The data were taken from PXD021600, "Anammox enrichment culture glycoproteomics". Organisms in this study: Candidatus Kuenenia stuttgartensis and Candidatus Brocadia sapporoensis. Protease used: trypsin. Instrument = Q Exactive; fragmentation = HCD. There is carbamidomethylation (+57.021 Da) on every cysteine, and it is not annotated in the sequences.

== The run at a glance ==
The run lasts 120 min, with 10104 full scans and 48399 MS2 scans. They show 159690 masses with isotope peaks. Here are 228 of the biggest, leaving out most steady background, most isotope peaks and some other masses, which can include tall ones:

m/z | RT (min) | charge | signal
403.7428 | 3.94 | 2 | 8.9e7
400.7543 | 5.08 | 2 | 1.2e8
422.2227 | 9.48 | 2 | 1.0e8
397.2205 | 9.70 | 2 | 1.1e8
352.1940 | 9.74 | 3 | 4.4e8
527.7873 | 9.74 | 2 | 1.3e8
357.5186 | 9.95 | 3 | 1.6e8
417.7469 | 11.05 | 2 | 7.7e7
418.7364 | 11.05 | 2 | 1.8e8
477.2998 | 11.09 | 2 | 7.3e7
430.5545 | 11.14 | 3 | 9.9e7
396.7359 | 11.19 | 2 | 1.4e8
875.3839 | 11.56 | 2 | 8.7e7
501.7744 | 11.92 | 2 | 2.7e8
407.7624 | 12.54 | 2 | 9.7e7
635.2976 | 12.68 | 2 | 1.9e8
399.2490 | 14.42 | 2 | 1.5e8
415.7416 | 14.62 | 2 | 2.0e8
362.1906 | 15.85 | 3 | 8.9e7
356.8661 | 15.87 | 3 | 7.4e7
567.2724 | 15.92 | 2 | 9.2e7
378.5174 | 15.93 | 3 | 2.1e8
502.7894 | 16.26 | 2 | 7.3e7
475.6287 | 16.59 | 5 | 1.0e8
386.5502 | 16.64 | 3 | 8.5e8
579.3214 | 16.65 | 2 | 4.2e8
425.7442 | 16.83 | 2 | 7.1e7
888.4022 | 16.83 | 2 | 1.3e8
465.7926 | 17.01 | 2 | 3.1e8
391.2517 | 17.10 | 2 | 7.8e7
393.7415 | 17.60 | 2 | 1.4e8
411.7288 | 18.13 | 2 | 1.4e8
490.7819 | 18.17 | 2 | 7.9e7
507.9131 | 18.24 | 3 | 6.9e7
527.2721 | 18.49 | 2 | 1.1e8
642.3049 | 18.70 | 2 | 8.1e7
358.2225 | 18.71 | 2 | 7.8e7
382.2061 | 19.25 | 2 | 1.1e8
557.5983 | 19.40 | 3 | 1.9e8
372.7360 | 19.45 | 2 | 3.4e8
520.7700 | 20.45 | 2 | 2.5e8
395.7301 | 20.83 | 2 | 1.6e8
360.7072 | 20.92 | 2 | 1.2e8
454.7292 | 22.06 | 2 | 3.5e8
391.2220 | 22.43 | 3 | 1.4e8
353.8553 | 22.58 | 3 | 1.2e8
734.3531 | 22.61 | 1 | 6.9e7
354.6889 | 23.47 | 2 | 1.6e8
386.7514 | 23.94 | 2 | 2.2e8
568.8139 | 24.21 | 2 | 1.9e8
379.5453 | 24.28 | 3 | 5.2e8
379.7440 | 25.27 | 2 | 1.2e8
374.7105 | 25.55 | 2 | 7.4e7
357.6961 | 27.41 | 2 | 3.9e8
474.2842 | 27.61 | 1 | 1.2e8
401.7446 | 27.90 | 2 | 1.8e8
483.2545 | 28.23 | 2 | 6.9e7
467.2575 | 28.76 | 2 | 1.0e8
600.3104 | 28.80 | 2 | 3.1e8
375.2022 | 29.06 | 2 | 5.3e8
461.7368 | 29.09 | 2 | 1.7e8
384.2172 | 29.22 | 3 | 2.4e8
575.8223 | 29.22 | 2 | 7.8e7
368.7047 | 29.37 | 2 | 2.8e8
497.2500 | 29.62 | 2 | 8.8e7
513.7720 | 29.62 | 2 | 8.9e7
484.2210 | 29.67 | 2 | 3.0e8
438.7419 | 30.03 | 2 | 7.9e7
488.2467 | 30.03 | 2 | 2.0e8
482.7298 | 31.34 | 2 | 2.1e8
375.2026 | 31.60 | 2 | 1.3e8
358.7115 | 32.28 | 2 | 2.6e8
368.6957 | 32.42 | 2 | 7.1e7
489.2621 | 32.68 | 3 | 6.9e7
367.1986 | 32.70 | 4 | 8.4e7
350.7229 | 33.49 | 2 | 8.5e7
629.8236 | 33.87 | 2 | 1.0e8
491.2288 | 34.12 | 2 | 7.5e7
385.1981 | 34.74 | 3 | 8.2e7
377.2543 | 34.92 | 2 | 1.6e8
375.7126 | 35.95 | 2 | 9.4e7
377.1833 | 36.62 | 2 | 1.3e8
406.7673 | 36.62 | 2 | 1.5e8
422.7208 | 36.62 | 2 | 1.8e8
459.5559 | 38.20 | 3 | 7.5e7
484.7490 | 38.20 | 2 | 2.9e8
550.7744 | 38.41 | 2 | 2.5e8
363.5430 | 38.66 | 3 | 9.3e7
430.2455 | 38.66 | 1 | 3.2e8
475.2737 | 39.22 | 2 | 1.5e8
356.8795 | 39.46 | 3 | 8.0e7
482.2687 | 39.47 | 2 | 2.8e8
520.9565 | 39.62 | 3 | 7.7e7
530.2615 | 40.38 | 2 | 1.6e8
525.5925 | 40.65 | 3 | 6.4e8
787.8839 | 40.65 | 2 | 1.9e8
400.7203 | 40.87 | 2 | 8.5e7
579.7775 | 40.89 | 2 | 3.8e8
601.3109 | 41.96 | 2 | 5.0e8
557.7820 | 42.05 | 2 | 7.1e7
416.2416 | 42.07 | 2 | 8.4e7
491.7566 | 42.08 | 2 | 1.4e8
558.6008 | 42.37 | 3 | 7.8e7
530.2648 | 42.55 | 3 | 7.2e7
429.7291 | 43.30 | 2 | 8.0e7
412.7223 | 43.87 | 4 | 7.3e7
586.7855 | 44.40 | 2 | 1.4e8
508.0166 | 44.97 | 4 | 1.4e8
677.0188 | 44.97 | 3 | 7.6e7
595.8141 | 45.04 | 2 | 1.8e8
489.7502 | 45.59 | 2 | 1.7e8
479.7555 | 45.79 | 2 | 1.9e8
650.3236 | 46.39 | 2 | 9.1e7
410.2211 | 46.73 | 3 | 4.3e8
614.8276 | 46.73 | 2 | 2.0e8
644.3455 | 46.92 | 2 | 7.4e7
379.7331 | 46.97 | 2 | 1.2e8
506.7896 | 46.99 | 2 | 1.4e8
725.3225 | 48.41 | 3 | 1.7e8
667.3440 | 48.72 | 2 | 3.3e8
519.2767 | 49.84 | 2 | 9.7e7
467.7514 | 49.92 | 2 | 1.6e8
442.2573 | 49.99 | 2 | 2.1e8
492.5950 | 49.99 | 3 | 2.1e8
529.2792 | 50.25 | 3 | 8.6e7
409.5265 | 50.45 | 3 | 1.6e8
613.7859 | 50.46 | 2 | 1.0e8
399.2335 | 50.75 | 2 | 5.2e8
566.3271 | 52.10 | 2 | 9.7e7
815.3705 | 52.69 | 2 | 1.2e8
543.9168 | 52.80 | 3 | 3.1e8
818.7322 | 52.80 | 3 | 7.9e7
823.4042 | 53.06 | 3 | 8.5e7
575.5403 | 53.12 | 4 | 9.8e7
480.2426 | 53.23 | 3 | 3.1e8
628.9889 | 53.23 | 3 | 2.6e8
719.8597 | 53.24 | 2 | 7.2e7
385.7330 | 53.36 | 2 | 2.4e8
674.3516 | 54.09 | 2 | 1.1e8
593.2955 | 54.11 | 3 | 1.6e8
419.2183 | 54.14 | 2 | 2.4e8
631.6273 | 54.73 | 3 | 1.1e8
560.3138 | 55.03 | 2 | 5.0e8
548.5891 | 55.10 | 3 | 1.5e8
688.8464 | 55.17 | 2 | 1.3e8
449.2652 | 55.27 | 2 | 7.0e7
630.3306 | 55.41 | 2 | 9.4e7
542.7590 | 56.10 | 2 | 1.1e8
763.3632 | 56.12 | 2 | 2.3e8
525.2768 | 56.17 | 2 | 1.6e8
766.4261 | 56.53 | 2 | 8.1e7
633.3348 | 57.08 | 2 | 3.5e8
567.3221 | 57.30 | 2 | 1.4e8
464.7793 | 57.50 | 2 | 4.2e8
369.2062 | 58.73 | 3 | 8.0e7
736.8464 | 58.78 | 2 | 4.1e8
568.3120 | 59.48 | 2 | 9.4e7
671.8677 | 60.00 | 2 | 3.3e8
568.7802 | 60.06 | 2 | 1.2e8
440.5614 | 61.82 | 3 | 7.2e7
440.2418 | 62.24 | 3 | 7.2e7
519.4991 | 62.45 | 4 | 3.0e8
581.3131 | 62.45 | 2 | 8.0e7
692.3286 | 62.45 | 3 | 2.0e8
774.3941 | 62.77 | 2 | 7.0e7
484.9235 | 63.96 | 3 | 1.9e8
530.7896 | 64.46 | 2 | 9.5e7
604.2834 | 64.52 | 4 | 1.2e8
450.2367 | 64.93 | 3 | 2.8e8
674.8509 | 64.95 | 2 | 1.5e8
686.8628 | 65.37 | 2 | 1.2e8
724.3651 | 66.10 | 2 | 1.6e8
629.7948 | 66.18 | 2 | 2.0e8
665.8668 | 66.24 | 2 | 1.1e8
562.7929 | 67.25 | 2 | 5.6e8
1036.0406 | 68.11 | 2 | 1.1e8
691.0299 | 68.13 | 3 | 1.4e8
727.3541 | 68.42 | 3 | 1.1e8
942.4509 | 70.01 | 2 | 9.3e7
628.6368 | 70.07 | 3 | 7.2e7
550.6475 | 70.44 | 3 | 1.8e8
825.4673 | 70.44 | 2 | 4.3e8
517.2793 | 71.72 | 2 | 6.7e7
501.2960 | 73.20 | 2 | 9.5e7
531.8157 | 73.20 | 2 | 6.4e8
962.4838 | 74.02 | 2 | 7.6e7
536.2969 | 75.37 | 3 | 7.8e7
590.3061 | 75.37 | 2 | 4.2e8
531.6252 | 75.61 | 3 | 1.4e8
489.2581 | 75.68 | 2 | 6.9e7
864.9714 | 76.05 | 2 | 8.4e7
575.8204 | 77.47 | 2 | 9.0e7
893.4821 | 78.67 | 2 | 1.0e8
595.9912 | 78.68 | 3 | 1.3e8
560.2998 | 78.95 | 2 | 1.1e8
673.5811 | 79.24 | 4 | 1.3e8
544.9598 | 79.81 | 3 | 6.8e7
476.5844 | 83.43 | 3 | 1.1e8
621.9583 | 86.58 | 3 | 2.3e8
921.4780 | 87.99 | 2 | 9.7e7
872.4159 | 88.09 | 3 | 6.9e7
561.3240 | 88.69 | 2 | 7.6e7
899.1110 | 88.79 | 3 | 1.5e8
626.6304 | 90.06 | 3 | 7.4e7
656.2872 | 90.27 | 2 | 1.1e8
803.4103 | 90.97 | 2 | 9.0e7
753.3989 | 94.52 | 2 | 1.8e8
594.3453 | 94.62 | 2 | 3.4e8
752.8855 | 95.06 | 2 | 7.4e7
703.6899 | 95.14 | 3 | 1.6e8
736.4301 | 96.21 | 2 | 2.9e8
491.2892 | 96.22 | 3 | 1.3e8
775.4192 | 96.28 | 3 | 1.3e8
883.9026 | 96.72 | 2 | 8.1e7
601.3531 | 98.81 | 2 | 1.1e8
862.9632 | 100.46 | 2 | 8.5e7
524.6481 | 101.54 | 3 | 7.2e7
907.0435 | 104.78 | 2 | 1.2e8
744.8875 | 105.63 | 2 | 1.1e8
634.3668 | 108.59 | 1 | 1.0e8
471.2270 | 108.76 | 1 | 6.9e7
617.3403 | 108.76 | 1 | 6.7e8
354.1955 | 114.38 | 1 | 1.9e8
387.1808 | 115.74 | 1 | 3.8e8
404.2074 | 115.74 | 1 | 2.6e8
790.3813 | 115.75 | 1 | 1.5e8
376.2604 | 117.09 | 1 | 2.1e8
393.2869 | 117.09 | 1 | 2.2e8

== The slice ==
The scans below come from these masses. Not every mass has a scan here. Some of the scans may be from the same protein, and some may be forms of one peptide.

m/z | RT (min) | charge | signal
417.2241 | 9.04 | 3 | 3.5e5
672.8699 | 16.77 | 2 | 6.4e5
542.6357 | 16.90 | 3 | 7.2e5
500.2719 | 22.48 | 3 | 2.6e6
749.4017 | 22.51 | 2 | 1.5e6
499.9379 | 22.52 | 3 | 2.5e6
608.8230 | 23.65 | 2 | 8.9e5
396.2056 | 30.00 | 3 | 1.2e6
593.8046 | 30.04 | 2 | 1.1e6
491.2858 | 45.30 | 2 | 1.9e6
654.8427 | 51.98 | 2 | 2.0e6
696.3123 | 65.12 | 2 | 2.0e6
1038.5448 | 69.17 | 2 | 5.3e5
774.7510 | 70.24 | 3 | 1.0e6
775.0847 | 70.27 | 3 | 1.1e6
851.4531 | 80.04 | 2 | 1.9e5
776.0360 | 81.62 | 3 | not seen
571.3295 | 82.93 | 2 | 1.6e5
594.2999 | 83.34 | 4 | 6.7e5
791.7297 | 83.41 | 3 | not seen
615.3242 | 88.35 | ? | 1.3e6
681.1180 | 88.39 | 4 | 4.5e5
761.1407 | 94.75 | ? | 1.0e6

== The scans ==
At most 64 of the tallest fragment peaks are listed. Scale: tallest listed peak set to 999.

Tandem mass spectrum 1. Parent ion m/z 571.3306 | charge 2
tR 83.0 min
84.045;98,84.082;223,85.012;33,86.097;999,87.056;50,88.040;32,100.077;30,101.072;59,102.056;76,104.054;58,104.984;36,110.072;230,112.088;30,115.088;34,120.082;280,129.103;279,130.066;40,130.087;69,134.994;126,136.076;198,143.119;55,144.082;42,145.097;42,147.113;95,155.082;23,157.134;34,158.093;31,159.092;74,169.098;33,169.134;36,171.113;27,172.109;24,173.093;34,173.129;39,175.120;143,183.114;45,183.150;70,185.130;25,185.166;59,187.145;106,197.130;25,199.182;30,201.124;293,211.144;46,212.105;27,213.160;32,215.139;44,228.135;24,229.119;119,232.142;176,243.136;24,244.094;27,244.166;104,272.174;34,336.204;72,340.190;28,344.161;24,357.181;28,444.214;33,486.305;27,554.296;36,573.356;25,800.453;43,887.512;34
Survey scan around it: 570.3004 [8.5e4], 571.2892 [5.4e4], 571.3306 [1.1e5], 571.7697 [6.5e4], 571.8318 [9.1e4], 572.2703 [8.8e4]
Interpreted peaks: 147.113 -> y1+ | 244.166 -> y2+ | 800.453 -> y7+ | 229.119 -> b2+ | 129.103 -> y1-H2O+ | 130.087 -> y1-NH3+ | 88.040 -> a1+ | 201.124 -> a2+ | 340.190 -> ELP internal | 84.045 -> imm(E-H2O) | 84.082 -> imm(K-NH3) | 86.097 -> imm(L/I) | 87.056 -> imm(N) | 102.056 -> imm(E)
Candidates, best first: {"DLLSLNELPK": "40%"}
Protein: LysM domain/BON superfamily protein (KsCSTR_05360, Q1Q042, Kuenenia stuttgartiensis), if the peptide is right

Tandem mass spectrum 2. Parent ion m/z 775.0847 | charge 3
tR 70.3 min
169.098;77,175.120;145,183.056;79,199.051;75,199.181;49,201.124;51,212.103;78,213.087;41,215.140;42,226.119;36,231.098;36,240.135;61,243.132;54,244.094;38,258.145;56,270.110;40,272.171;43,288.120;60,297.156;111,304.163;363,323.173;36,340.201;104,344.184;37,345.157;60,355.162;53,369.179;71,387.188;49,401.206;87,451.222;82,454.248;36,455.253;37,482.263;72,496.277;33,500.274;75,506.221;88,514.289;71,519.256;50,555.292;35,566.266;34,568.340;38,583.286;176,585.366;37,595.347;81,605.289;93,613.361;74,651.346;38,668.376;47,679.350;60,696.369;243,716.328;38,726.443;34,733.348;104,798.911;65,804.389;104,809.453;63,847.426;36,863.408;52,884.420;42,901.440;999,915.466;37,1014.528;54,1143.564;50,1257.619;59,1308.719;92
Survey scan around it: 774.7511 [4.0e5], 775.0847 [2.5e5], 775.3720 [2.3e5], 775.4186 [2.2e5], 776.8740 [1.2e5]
Interpreted peaks: 175.120 -> y1+ | 304.163 -> y2+ | 506.221 -> y4+ | 605.289 -> y5+ | 733.348 -> y6+ | 804.389 -> y7+ | 901.440 -> y8+ | 451.222 -> y8++ | 1014.528 -> y9+ | 1143.564 -> y10+ | 1257.619 -> y11+ | 798.911 -> y14++ | 258.145 -> b3+ | 387.188 -> b4+ | 500.274 -> b5+ | 613.361 -> b6+ | 726.443 -> b7+ | 1308.719 -> b12+ | 716.328 -> y6-NH3+ | 884.420 -> y8-NH3+ | 240.135 -> b3-H2O+ | 369.179 -> b4-H2O+ | 482.263 -> b5-H2O+ | 595.347 -> b6-H2O+ | 585.366 -> a6+ | 169.098 -> PA internal | 212.103 -> PN internal | 213.087 -> TE-H2O internal | 215.140 -> EL-CO internal | 231.098 -> TE internal | 243.132 -> EL internal | 244.094 -> NE internal | 270.110 -> GTE-H2O internal | 288.120 -> GTE internal | 297.156 -> PAQ internal | 340.201 -> PNK internal | 344.184 -> TEL internal | 401.206 -> GTEL internal | 583.286 -> PNKNE internal | 696.369 -> PNKNEI internal
Candidates, best first: {"VGTELIIPNKNEIPAQVSDER picked at isotope +1": "99%"}
Protein: LysM domain/BON superfamily protein (KsCSTR_05360, Q1Q042, Kuenenia stuttgartiensis)

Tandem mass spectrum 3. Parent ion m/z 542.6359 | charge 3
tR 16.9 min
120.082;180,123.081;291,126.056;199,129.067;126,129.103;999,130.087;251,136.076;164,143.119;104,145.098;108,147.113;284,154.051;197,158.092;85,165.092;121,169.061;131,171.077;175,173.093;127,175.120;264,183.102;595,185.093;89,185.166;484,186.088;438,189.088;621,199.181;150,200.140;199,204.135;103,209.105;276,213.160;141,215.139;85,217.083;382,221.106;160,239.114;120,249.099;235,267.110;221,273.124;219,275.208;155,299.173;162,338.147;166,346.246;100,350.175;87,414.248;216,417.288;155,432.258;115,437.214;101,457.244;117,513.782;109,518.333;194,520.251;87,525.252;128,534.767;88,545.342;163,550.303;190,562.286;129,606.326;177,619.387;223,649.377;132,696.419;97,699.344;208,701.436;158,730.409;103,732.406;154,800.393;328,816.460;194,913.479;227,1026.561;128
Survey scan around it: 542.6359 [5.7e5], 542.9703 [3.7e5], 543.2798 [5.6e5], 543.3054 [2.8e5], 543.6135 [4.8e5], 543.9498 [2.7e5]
Interpreted peaks: 147.113 -> y1+ | 275.208 -> y2+ | 346.246 -> y3+ | 417.288 -> y4+ | 518.333 -> y5+ | 619.387 -> y6+ | 213.160 -> b2+ | 550.303 -> b5+ | 649.377 -> b6+ | 129.103 -> y1-H2O+ | 130.087 -> y1-NH3+ | 730.409 -> y7-NH3+ | 732.406 -> b7-H2O+ | 185.166 -> a2+
Candidates, best first: {"LVAHEVTEQTTAAKK": "99%"}
Protein: LysM domain/BON superfamily protein (KsCSTR_05360, Q1Q042, Kuenenia stuttgartiensis)

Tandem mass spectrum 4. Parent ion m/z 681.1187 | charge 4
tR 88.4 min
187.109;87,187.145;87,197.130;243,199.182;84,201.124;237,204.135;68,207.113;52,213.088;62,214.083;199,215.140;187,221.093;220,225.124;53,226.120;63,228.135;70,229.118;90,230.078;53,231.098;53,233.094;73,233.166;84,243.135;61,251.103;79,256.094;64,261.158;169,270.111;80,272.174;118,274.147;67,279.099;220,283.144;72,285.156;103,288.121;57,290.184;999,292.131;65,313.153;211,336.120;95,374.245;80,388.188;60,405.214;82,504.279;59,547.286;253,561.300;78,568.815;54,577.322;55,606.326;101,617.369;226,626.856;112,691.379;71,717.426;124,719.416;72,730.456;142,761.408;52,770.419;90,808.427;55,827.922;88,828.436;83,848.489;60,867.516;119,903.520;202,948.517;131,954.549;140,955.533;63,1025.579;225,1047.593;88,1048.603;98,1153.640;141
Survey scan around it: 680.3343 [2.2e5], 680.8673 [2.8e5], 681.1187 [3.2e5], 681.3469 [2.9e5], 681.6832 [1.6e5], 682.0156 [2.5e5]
Interpreted peaks: 261.158 -> y2+ | 374.245 -> y3+ | 717.426 -> y6+ | 903.520 -> y8+ | 606.326 -> b6+ | 719.416 -> b7+
Candidates, best first: {"KSGFSVIDGKEVIDNEVSVETLINK picked at isotope +1": "85%"}
Protein: Exported protein (KsCSTR_48640, Q1PVP1, Kuenenia stuttgartiensis)

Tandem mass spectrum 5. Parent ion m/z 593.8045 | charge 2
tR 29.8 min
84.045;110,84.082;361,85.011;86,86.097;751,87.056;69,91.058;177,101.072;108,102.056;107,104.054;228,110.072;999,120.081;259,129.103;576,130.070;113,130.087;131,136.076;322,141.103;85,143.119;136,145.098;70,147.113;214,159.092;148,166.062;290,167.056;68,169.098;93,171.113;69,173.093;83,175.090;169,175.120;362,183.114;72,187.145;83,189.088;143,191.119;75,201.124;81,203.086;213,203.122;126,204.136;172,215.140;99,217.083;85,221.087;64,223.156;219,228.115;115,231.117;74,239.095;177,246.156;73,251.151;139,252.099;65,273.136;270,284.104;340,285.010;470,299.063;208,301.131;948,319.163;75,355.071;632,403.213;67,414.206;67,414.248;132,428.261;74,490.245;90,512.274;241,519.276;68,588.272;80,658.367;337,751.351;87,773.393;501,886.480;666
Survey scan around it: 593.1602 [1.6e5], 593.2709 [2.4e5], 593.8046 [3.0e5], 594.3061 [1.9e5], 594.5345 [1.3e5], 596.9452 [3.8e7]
Interpreted peaks: 175.120 -> y1+ | 246.156 -> y2+ | 658.367 -> y6+ | 773.393 -> y7+ | 886.480 -> y8+ | 512.274 -> y9++ | 301.131 -> b2+ | 273.136 -> a2+ | 143.119 -> GI-CO internal | 171.113 -> GI internal | 223.156 -> HI-CO internal | 251.151 -> HI internal | 84.045 -> imm(Q-NH3) | 86.097 -> imm(L/I) | 87.056 -> imm(N) | 101.072 -> imm(Q) | 110.072 -> imm(H) | 136.076 -> imm(Y)
Candidates, best first: {"YHIDNQGIAR": "99%"}
Protein: Exported protein (KsCSTR_48640, Q1PVP1, Kuenenia stuttgartiensis)

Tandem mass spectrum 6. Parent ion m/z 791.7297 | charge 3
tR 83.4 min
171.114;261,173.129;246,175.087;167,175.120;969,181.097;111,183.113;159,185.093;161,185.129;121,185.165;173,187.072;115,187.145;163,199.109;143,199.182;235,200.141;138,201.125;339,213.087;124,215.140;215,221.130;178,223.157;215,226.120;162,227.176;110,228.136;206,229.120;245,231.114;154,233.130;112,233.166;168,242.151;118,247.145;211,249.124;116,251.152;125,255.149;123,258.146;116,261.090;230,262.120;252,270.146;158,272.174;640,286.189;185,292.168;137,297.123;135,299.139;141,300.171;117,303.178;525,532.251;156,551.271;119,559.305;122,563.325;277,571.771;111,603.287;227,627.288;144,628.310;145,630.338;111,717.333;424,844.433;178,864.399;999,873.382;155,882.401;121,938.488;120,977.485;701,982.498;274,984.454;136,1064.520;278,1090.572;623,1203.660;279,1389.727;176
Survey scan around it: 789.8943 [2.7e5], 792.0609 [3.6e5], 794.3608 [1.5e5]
Interpreted peaks: 175.120 -> y1+ | 532.251 -> y4+ | 603.287 -> y5+ | 717.333 -> y6+ | 864.399 -> y7+ | 977.485 -> y8+ | 1090.572 -> y9+ | 1203.660 -> y10+ | 1389.727 -> y11+ | 292.168 -> b2+ | 627.288 -> b5+ | 984.454 -> b8+
Candidates, best first: {"KYYGDDNKWLLIFNANQDR": "99%"}
Protein: LysM domain/BON superfamily protein (KsCSTR_05360, Q1Q042, Kuenenia stuttgartiensis)

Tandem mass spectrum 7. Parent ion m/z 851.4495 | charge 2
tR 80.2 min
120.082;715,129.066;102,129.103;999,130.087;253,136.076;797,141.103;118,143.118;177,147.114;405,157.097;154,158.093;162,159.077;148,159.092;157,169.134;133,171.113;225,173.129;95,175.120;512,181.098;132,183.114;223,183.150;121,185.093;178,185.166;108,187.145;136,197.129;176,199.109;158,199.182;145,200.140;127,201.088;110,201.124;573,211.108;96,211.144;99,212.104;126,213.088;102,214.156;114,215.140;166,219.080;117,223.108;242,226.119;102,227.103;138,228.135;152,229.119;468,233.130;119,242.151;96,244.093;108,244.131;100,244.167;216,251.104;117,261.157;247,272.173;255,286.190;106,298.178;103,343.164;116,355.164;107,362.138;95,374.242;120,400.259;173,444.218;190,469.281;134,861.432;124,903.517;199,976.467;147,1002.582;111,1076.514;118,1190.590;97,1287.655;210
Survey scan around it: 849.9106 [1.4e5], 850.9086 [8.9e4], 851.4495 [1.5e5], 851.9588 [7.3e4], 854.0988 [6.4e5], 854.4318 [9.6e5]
Interpreted peaks: 147.114 -> y1+ | 261.157 -> y2+ | 374.242 -> y3+ | 903.517 -> y8+ | 1002.582 -> y9+ | 229.119 -> b2+ | 129.103 -> y1-H2O+ | 130.087 -> y1-NH3+ | 244.131 -> y2-NH3+ | 211.108 -> b2-H2O+ | 201.124 -> a2+ | 343.164 -> IDN internal
Candidates, best first: {"EVIDNEVSVETLINK": "85%"}
Protein: Exported protein (KsCSTR_48640, Q1PVP1, Kuenenia stuttgartiensis)

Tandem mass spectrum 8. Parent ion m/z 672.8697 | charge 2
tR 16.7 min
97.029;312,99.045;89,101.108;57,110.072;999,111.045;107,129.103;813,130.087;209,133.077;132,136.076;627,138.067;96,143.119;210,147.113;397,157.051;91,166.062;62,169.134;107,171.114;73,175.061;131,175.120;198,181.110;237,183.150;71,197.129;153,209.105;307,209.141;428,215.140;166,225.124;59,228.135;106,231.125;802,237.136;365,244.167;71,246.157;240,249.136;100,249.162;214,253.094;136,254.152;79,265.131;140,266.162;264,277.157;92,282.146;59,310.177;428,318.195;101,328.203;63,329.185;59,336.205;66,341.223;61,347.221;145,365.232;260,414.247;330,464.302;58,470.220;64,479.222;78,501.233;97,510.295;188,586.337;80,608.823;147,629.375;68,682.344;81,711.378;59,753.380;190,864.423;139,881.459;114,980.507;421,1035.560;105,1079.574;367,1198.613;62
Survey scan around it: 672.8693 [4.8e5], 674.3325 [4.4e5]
Interpreted peaks: 147.113 -> y1+ | 310.177 -> y2+ | 510.295 -> y4+ | 682.344 -> y6+ | 753.380 -> y7+ | 980.507 -> y9+ | 1079.574 -> y10+ | 608.823 -> y11++ | 266.162 -> b2+ | 365.232 -> b3+ | 464.302 -> b4+ | 1035.560 -> b10+ | 1198.613 -> b11+ | 129.103 -> y1-H2O+ | 130.087 -> y1-NH3+ | 864.423 -> y8-NH3+ | 249.136 -> b2-NH3+ | 347.221 -> b3-H2O+ | 101.108 -> a1+ | 209.141 -> HV-CO internal | 228.135 -> VQ internal | 237.136 -> HV internal | 249.162 -> LY-CO internal | 277.157 -> LY internal | 336.205 -> HVV internal | 110.072 -> imm(H) | 136.076 -> imm(Y)
Candidates, best first: {"KHVVQAGDSLYK": "99%"}
Protein: LysM domain/BON superfamily protein (KsCSTR_05360, Q1Q042, Kuenenia stuttgartiensis)

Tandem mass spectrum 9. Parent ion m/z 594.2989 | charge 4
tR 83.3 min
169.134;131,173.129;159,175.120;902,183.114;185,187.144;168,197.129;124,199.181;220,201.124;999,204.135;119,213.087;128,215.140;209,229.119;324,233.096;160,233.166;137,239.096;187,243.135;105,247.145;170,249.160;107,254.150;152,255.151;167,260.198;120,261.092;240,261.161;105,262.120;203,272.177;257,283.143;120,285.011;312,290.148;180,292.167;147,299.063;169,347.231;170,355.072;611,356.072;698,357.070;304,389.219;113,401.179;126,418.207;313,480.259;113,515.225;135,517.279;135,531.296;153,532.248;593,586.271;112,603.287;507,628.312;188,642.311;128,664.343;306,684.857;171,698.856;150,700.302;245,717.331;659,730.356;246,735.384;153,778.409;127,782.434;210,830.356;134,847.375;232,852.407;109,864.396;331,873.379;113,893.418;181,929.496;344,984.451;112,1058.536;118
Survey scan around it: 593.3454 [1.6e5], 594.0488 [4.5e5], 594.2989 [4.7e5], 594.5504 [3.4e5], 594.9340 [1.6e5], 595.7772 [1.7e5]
Interpreted peaks: 175.120 -> y1+ | 290.148 -> y2+ | 418.207 -> y3+ | 532.248 -> y4+ | 603.287 -> y5+ | 717.331 -> y6+ | 864.396 -> y7+ | 292.167 -> b2+ | 984.451 -> b8+ | 642.311 -> b10++ | 698.856 -> b11++ | 401.179 -> y3-NH3+ | 515.225 -> y4-NH3+ | 700.302 -> y6-NH3+ | 847.375 -> y7-NH3+
Candidates, best first: {"KYYGDDNKWLLIFNANQDR picked at isotope +1": "99%"}
Protein: LysM domain/BON superfamily protein (KsCSTR_05360, Q1Q042, Kuenenia stuttgartiensis)

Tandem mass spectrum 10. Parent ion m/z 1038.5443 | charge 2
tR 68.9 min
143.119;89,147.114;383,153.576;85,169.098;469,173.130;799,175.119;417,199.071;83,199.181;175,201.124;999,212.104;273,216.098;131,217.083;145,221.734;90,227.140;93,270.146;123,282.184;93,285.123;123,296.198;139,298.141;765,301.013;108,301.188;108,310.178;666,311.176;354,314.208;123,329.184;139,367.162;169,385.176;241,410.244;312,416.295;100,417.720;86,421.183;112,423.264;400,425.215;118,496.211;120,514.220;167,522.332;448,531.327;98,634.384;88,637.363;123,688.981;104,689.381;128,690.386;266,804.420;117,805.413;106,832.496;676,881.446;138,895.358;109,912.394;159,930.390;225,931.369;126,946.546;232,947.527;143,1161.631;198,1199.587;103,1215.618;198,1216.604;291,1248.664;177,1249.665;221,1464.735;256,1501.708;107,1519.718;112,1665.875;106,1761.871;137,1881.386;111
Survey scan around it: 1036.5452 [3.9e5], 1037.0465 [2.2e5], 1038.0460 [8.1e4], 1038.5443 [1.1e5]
Interpreted peaks: 147.114 -> y1+ | 310.178 -> y2+ | 423.264 -> y3+ | 522.332 -> y4+ | 832.496 -> y7+ | 946.546 -> y8+ | 1161.631 -> y10+ | 1248.664 -> y11+ | 1464.735 -> y13+ | 1761.871 -> y16+ | 881.446 -> y16++ | 201.124 -> b2+ | 314.208 -> b3+ | 296.198 -> b3-H2O+ | 173.130 -> a2+ | 169.098 -> PA internal | 199.071 -> ES-H2O internal | 212.104 -> NP internal | 216.098 -> SQ internal | 217.083 -> ES internal | 282.184 -> LPA internal | 298.141 -> PAE internal | 311.176 -> PNV internal | 385.176 -> PAES internal | 410.244 -> PNVV internal | 425.215 -> NPNV internal | 514.220 -> PAESE internal | 1249.665 -> y11+ isotope
Candidates, best first: {"SILPAESESSQNPNVVIYK picked at isotope +1": "99%"}
Protein: LysM domain/BON superfamily protein (KsCSTR_05360, Q1Q042, Kuenenia stuttgartiensis)

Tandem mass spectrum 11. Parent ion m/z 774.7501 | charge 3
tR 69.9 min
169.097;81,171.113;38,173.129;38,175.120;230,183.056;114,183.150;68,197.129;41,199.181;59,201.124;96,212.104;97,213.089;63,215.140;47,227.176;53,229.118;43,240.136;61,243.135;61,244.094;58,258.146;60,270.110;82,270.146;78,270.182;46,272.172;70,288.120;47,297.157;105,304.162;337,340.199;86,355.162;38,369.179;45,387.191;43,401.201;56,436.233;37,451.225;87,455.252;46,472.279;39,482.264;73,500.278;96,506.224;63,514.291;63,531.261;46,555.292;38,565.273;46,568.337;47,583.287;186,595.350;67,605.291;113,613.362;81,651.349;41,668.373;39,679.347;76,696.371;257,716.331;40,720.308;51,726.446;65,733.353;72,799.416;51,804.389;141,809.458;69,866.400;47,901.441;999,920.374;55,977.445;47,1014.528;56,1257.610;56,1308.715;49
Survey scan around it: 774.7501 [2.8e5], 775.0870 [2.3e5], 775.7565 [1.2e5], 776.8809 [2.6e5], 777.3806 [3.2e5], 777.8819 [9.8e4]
Interpreted peaks: 175.120 -> y1+ | 304.162 -> y2+ | 506.224 -> y4+ | 605.291 -> y5+ | 733.353 -> y6+ | 804.389 -> y7+ | 901.441 -> y8+ | 451.225 -> y8++ | 1014.528 -> y9+ | 1257.610 -> y11+ | 258.146 -> b3+ | 387.191 -> b4+ | 500.278 -> b5+ | 613.362 -> b6+ | 726.446 -> b7+ | 1308.715 -> b12+ | 716.331 -> y6-NH3+ | 240.136 -> b3-H2O+ | 369.179 -> b4-H2O+ | 482.264 -> b5-H2O+ | 595.350 -> b6-H2O+ | 472.279 -> a5+ | 169.097 -> PA internal | 199.181 -> LI-CO internal | 212.104 -> PN internal | 215.140 -> EL-CO internal | 227.176 -> LI internal | 243.135 -> EL internal | 244.094 -> NE internal | 270.110 -> GTE-H2O internal | 288.120 -> GTE internal | 297.157 -> PAQ internal | 340.199 -> PNK internal | 583.287 -> PNKNE internal | 696.371 -> PNKNEI internal
Candidates, best first: {"VGTELIIPNKNEIPAQVSDER": "99%"}
Protein: LysM domain/BON superfamily protein (KsCSTR_05360, Q1Q042, Kuenenia stuttgartiensis)

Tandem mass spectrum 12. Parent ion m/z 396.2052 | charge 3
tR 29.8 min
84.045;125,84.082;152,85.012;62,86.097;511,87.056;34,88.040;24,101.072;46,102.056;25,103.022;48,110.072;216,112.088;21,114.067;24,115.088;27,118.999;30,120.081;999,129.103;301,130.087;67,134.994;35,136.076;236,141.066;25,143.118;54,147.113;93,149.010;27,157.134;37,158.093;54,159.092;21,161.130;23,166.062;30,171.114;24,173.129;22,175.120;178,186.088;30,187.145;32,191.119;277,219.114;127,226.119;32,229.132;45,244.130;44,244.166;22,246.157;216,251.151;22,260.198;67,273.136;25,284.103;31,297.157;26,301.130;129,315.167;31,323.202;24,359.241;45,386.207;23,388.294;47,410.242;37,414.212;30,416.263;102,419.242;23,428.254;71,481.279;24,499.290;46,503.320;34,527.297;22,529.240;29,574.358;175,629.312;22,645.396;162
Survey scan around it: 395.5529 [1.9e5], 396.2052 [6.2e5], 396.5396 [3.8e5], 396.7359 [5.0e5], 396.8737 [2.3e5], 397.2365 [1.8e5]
Same neutral mass as scan 5, at another charge and at about the same time. The peaks in common include scan 5's b2+, y1+ and y2+.
Interpreted peaks: 175.120 -> y1+ | 246.157 -> y2+ | 359.241 -> y3+ | 416.263 -> y4+ | 301.130 -> b2+ | 414.212 -> b3+ | 529.240 -> b4+ | 158.093 -> y1-NH3+ | 229.132 -> y2-NH3+ | 527.297 -> y5-NH3+ | 273.136 -> a2+ | 84.045 -> imm(Q-NH3) | 86.097 -> imm(L/I) | 87.056 -> imm(N) | 88.040 -> imm(D) | 101.072 -> imm(Q) | 110.072 -> imm(H) | 112.088 -> imm(R-NH3) | 136.076 -> imm(Y)
Candidates, best first: {"YHIDNQGIAR": "99%"}
Protein: Exported protein (KsCSTR_48640, Q1PVP1, Kuenenia stuttgartiensis)

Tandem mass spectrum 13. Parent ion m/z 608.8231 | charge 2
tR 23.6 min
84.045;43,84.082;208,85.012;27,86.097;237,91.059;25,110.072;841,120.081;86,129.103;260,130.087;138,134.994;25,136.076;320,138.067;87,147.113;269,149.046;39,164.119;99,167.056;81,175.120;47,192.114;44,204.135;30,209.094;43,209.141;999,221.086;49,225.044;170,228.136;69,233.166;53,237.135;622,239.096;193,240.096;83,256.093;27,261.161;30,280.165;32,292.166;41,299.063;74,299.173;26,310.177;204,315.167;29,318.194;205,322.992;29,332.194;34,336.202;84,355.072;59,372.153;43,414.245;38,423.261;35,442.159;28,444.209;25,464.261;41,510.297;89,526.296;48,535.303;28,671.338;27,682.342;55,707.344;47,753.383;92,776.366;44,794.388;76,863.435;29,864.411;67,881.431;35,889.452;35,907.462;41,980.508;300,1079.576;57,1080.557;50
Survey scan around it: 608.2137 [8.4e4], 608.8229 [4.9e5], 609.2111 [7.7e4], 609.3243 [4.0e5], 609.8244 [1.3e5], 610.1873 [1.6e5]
Relative to scan 8, this peptide measures about 128.09 Da lighter. The peaks in common include that scan's y1+, y2+, y4+, y6+, y7+, y9+ and y10+. Moved by the same mass: that scan's b3+ to 237.135 (b2+ here), b4+ to 336.202 (b3+ here), b10+ to 907.462 (b9+ here).
Interpreted peaks: 147.113 -> y1+ | 310.177 -> y2+ | 423.261 -> y3+ | 510.297 -> y4+ | 682.342 -> y6+ | 753.383 -> y7+ | 881.431 -> y8+ | 980.508 -> y9+ | 1079.576 -> y10+ | 237.135 -> b2+ | 336.202 -> b3+ | 464.261 -> b4+ | 535.303 -> b5+ | 707.344 -> b7+ | 794.388 -> b8+ | 907.462 -> b9+ | 129.103 -> y1-H2O+ | 130.087 -> y1-NH3+ | 292.166 -> y2-H2O+ | 863.435 -> y8-H2O+ | 864.411 -> y8-NH3+ | 318.194 -> b3-H2O+ | 776.366 -> b8-H2O+ | 889.452 -> b9-H2O+ | 209.141 -> a2+ | 228.136 -> VQ internal | 299.173 -> VQA internal | 372.153 -> QAGD internal | 84.045 -> imm(Q-NH3) | 84.082 -> imm(K-NH3) | 86.097 -> imm(L/I) | 110.072 -> imm(H) | 136.076 -> imm(Y)
Candidates, best first: {"HVVQAGDSLYK": "99%"}
Protein: LysM domain/BON superfamily protein (KsCSTR_05360, Q1Q042, Kuenenia stuttgartiensis)

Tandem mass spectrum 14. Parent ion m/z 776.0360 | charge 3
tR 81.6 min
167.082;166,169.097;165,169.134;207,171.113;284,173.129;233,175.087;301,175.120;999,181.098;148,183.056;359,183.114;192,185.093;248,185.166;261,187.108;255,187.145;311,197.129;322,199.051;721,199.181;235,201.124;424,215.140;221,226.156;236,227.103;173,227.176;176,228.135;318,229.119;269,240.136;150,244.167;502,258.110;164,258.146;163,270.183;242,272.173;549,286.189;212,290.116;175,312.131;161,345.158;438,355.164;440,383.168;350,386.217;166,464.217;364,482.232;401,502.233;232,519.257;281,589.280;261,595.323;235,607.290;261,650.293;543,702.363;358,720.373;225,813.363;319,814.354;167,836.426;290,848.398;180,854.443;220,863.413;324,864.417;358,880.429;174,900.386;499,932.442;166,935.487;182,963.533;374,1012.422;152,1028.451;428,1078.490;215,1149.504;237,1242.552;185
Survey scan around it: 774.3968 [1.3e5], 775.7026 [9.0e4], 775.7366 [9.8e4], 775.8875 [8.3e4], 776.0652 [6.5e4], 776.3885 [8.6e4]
Interpreted peaks: 175.120 -> y1+ | 464.217 -> y4+ | 650.293 -> y5+ | 813.363 -> y6+ | 900.386 -> y7+ | 1028.451 -> y8+ | 1242.552 -> y10+ | 312.131 -> b3+ | 383.168 -> b4+ | 482.232 -> b5+ | 595.323 -> b6+ | 854.443 -> b9+ | 836.426 -> b9-H2O+ | 935.487 -> b10-H2O+ | 240.136 -> GTV-H2O internal | 258.146 -> GTV internal
Candidates, best first: {"SSHAVITGTVEDVQSYWSSDR picked at isotope +2": "99%"}
Protein: Exported protein (KsCSTR_48640, Q1PVP1, Kuenenia stuttgartiensis)

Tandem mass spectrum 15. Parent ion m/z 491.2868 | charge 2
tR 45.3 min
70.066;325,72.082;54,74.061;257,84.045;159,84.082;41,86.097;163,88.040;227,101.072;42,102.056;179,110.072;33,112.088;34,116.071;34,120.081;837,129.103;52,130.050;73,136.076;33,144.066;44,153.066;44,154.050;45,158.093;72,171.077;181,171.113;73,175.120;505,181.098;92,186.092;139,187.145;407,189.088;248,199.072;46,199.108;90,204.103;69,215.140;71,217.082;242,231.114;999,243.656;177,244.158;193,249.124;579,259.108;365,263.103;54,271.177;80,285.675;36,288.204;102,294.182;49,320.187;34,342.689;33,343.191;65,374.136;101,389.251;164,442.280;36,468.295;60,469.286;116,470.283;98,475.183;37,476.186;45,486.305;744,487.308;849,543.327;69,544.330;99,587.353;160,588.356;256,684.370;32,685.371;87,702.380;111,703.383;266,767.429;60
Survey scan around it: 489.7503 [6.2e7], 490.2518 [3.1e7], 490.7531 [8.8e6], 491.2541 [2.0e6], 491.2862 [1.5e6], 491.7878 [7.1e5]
Interpreted peaks: 767.429 -> y7+ | 215.140 -> b2+ | 129.103 -> y1-H2O+ | 74.061 -> a1+ | 187.145 -> a2+ | 84.082 -> imm(K-NH3) | 86.097 -> imm(L/I) | 120.081 -> imm(F)
Candidates, best first: {"TIFTTASIK": "40%"}
Protein: Exported protein (KsCSTR_48640, Q1PVP1, Kuenenia stuttgartiensis), if the peptide is right
Apparently also in the isolation window: EFDTPTLR/2 at m/z 489.75, with 175.120 -> y1+ | 288.204 -> y2+ | 389.251 -> y3+ | 486.305 -> y4+ | 587.353 -> y5+ | 702.380 -> y6+

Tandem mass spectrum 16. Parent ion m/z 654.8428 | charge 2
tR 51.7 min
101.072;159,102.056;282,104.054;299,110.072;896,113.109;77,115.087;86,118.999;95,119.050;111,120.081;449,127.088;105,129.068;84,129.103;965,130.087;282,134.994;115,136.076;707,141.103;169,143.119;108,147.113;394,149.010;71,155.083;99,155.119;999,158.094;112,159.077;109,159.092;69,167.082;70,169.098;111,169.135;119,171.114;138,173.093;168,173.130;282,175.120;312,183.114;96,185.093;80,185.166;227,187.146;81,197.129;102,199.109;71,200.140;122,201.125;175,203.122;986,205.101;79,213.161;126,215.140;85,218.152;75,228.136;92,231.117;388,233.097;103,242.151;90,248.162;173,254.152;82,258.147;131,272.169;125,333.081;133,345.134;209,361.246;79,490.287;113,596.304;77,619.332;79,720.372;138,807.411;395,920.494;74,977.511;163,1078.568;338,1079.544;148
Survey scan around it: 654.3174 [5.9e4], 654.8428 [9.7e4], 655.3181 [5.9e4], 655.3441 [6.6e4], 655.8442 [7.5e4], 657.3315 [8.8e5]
Interpreted peaks: 147.113 -> y1+ | 248.162 -> y2+ | 361.246 -> y3+ | 490.287 -> y4+ | 619.332 -> y5+ | 720.372 -> y6+ | 807.411 -> y7+ | 920.494 -> y8+ | 977.511 -> y9+ | 1078.568 -> y10+ | 231.117 -> b2+ | 129.103 -> y1-H2O+ | 130.087 -> y1-NH3+ | 596.304 -> y11-H2O++ | 203.122 -> a2+ | 258.147 -> GLS internal | 102.056 -> imm(E) | 104.054 -> imm(M)
Candidates, best first: {"VMTGLSTEELTK": "99%"}
Protein: Exported protein (KsCSTR_48640, Q1PVP1, Kuenenia stuttgartiensis)

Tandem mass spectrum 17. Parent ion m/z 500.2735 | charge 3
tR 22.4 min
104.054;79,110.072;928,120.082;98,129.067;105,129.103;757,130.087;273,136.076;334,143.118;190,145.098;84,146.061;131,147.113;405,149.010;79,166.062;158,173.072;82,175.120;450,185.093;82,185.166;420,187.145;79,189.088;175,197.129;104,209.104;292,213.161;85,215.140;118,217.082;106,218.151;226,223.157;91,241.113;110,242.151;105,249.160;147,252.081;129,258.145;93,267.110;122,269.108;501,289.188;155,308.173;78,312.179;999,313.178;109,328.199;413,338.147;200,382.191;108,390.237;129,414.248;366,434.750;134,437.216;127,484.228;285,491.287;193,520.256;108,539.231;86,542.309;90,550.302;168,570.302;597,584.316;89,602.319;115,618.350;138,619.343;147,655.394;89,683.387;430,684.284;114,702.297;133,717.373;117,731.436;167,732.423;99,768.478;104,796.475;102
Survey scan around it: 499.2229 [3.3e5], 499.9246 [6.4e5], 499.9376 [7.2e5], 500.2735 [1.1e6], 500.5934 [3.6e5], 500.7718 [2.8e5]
Interpreted peaks: 147.113 -> y1+ | 218.151 -> y2+ | 289.188 -> y3+ | 145.098 -> y3++ | 390.237 -> y4+ | 491.287 -> y5+ | 619.343 -> y6+ | 213.161 -> b2+ | 550.302 -> b5+ | 129.103 -> y1-H2O+ | 130.087 -> y1-NH3+ | 602.319 -> y6-NH3+ | 185.166 -> a2+ | 308.173 -> VAH internal | 338.147 -> AHE internal | 437.216 -> VAHE internal | 110.072 -> imm(H)
Candidates, best first: {"LVAHEVTEQTTAAK picked at isotope +1": "99%"}
Protein: LysM domain/BON superfamily protein (KsCSTR_05360, Q1Q042, Kuenenia stuttgartiensis)

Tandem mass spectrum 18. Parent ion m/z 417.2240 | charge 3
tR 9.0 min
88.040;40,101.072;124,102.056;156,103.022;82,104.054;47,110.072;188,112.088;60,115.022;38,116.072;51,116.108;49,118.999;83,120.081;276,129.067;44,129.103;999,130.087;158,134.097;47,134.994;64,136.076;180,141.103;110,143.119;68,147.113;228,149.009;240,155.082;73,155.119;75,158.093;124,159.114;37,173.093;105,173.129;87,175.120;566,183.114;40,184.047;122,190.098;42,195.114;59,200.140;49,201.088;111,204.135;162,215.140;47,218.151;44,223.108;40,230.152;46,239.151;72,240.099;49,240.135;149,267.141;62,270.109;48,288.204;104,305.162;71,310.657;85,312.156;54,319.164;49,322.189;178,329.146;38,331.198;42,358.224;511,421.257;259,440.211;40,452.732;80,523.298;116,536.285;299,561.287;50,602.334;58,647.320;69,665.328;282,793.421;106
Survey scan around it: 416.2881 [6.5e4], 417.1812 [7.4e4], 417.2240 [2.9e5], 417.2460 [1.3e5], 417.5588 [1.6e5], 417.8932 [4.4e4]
Interpreted peaks: 175.120 -> y1+ | 322.189 -> y2+ | 421.257 -> y3+ | 536.285 -> y4+ | 665.328 -> y5+ | 793.421 -> y6+ | 561.287 -> y9++ | 200.140 -> b2+ | 158.093 -> y1-NH3+ | 305.162 -> y2-NH3+ | 647.320 -> y5-H2O+ | 452.732 -> y7-NH3++ | 183.114 -> b2-NH3+ | 312.156 -> b3-NH3+ | 440.211 -> b4-NH3+ | 329.146 -> AEQ internal | 88.040 -> imm(D) | 101.072 -> imm(Q) | 102.056 -> imm(E) | 112.088 -> imm(R-NH3) | 120.081 -> imm(F)
Candidates, best first: {"KAEQKEDVFR": "99%"}
Protein: Exported protein (KsCSTR_48640, Q1PVP1, Kuenenia stuttgartiensis)

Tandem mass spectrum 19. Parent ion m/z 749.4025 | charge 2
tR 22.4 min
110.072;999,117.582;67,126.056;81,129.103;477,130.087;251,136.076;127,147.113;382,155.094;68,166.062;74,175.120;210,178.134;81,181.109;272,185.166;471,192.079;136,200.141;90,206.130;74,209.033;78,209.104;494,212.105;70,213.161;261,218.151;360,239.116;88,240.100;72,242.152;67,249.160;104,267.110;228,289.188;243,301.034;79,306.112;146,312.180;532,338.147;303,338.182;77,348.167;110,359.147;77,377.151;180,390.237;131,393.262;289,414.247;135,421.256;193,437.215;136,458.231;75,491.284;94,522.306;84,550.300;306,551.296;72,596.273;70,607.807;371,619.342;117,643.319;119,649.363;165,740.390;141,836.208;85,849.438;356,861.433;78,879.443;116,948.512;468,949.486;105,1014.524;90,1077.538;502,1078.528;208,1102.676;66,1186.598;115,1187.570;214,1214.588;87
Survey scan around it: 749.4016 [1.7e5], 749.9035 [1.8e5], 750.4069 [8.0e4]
Relative to scan 3, the neutral mass is about 128.10 Da lighter. Shared peaks include that scan's b2+, b5+, b6+ and y1+. Moved by the same mass: that scan's y3+ to 218.151 (y2+ here), y4+ to 289.188 (y3+ here), y5+ to 390.237 (y4+ here), y6+ to 491.284 (y5+ here).
Interpreted peaks: 147.113 -> y1+ | 218.151 -> y2+ | 289.188 -> y3+ | 390.237 -> y4+ | 491.284 -> y5+ | 619.342 -> y6+ | 849.438 -> y8+ | 948.512 -> y9+ | 1077.538 -> y10+ | 1214.588 -> y11+ | 607.807 -> y11++ | 643.319 -> y12++ | 213.161 -> b2+ | 421.256 -> b4+ | 550.300 -> b5+ | 649.363 -> b6+ | 129.103 -> y1-H2O+ | 130.087 -> y1-NH3+ | 200.141 -> y2-H2O+ | 185.166 -> a2+ | 393.262 -> a4+ | 522.306 -> a5+ | 740.390 -> prec-H2O++ | 181.109 -> AH-CO internal | 209.104 -> AH internal | 239.116 -> HE-CO internal | 267.110 -> HE internal | 338.147 -> AHE internal | 437.215 -> VAHE internal | 110.072 -> imm(H)
Candidates, best first: {"LVAHEVTEQTTAAK": "99%"}
Protein: LysM domain/BON superfamily protein (KsCSTR_05360, Q1Q042, Kuenenia stuttgartiensis)

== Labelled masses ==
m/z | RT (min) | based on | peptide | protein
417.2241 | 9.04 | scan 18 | KAEQKEDVFR | Exported protein (Q1PVP1)
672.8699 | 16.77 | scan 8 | KHVVQAGDSLYK | LysM domain/BON superfamily protein (Q1Q042)
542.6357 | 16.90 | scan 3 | LVAHEVTEQTTAAKK | LysM domain/BON superfamily protein (Q1Q042)
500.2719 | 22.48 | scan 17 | LVAHEVTEQTTAAK picked at isotope +1 | LysM domain/BON superfamily protein (Q1Q042)
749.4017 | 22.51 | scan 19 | LVAHEVTEQTTAAK | LysM domain/BON superfamily protein (Q1Q042)
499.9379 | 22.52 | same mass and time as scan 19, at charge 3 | LVAHEVTEQTTAAK | LysM domain/BON superfamily protein (Q1Q042)
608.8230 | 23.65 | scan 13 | HVVQAGDSLYK | LysM domain/BON superfamily protein (Q1Q042)
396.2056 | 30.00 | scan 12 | YHIDNQGIAR | Exported protein (Q1PVP1)
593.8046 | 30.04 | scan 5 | YHIDNQGIAR | Exported protein (Q1PVP1)
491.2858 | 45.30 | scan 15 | TIFTTASIK (only a guess) | Exported protein (Q1PVP1), if the peptide is right
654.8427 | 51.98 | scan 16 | VMTGLSTEELTK | Exported protein (Q1PVP1)
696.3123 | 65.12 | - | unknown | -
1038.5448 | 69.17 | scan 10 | SILPAESESSQNPNVVIYK picked at isotope +1 | LysM domain/BON superfamily protein (Q1Q042)
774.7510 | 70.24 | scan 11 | VGTELIIPNKNEIPAQVSDER | LysM domain/BON superfamily protein (Q1Q042)
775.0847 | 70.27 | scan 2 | VGTELIIPNKNEIPAQVSDER picked at isotope +1 | LysM domain/BON superfamily protein (Q1Q042)
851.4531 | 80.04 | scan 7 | EVIDNEVSVETLINK | Exported protein (Q1PVP1)
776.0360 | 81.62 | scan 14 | SSHAVITGTVEDVQSYWSSDR picked at isotope +2 | Exported protein (Q1PVP1)
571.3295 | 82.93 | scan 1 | DLLSLNELPK (only a guess) | LysM domain/BON superfamily protein (Q1Q042), if the peptide is right
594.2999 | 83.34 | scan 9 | KYYGDDNKWLLIFNANQDR picked at isotope +1 | LysM domain/BON superfamily protein (Q1Q042)
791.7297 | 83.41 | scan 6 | KYYGDDNKWLLIFNANQDR | LysM domain/BON superfamily protein (Q1Q042)
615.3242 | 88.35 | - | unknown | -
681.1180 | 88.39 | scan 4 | KSGFSVIDGKEVIDNEVSVETLINK picked at isotope +1 | Exported protein (Q1PVP1)
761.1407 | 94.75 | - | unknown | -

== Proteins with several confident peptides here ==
- Scans 2, 3, 6, 8, 9, 10, 11, 13, 17 and 19: 7 peptides of LysM domain/BON superfamily protein (KsCSTR_05360, Q1Q042, Kuenenia stuttgartiensis). These scans cover residues 132-150, 163-181, 190-210 and 214-239 of its 279 residues. Scan 1 may belong here too.
- Scans 4, 5, 7, 12, 14, 16 and 18: 6 peptides of Exported protein (KsCSTR_48640, Q1PVP1, Kuenenia stuttgartiensis). These scans cover residues 26-58, 121-130 and 139-173 of its 178 residues. Scan 15 may belong here too.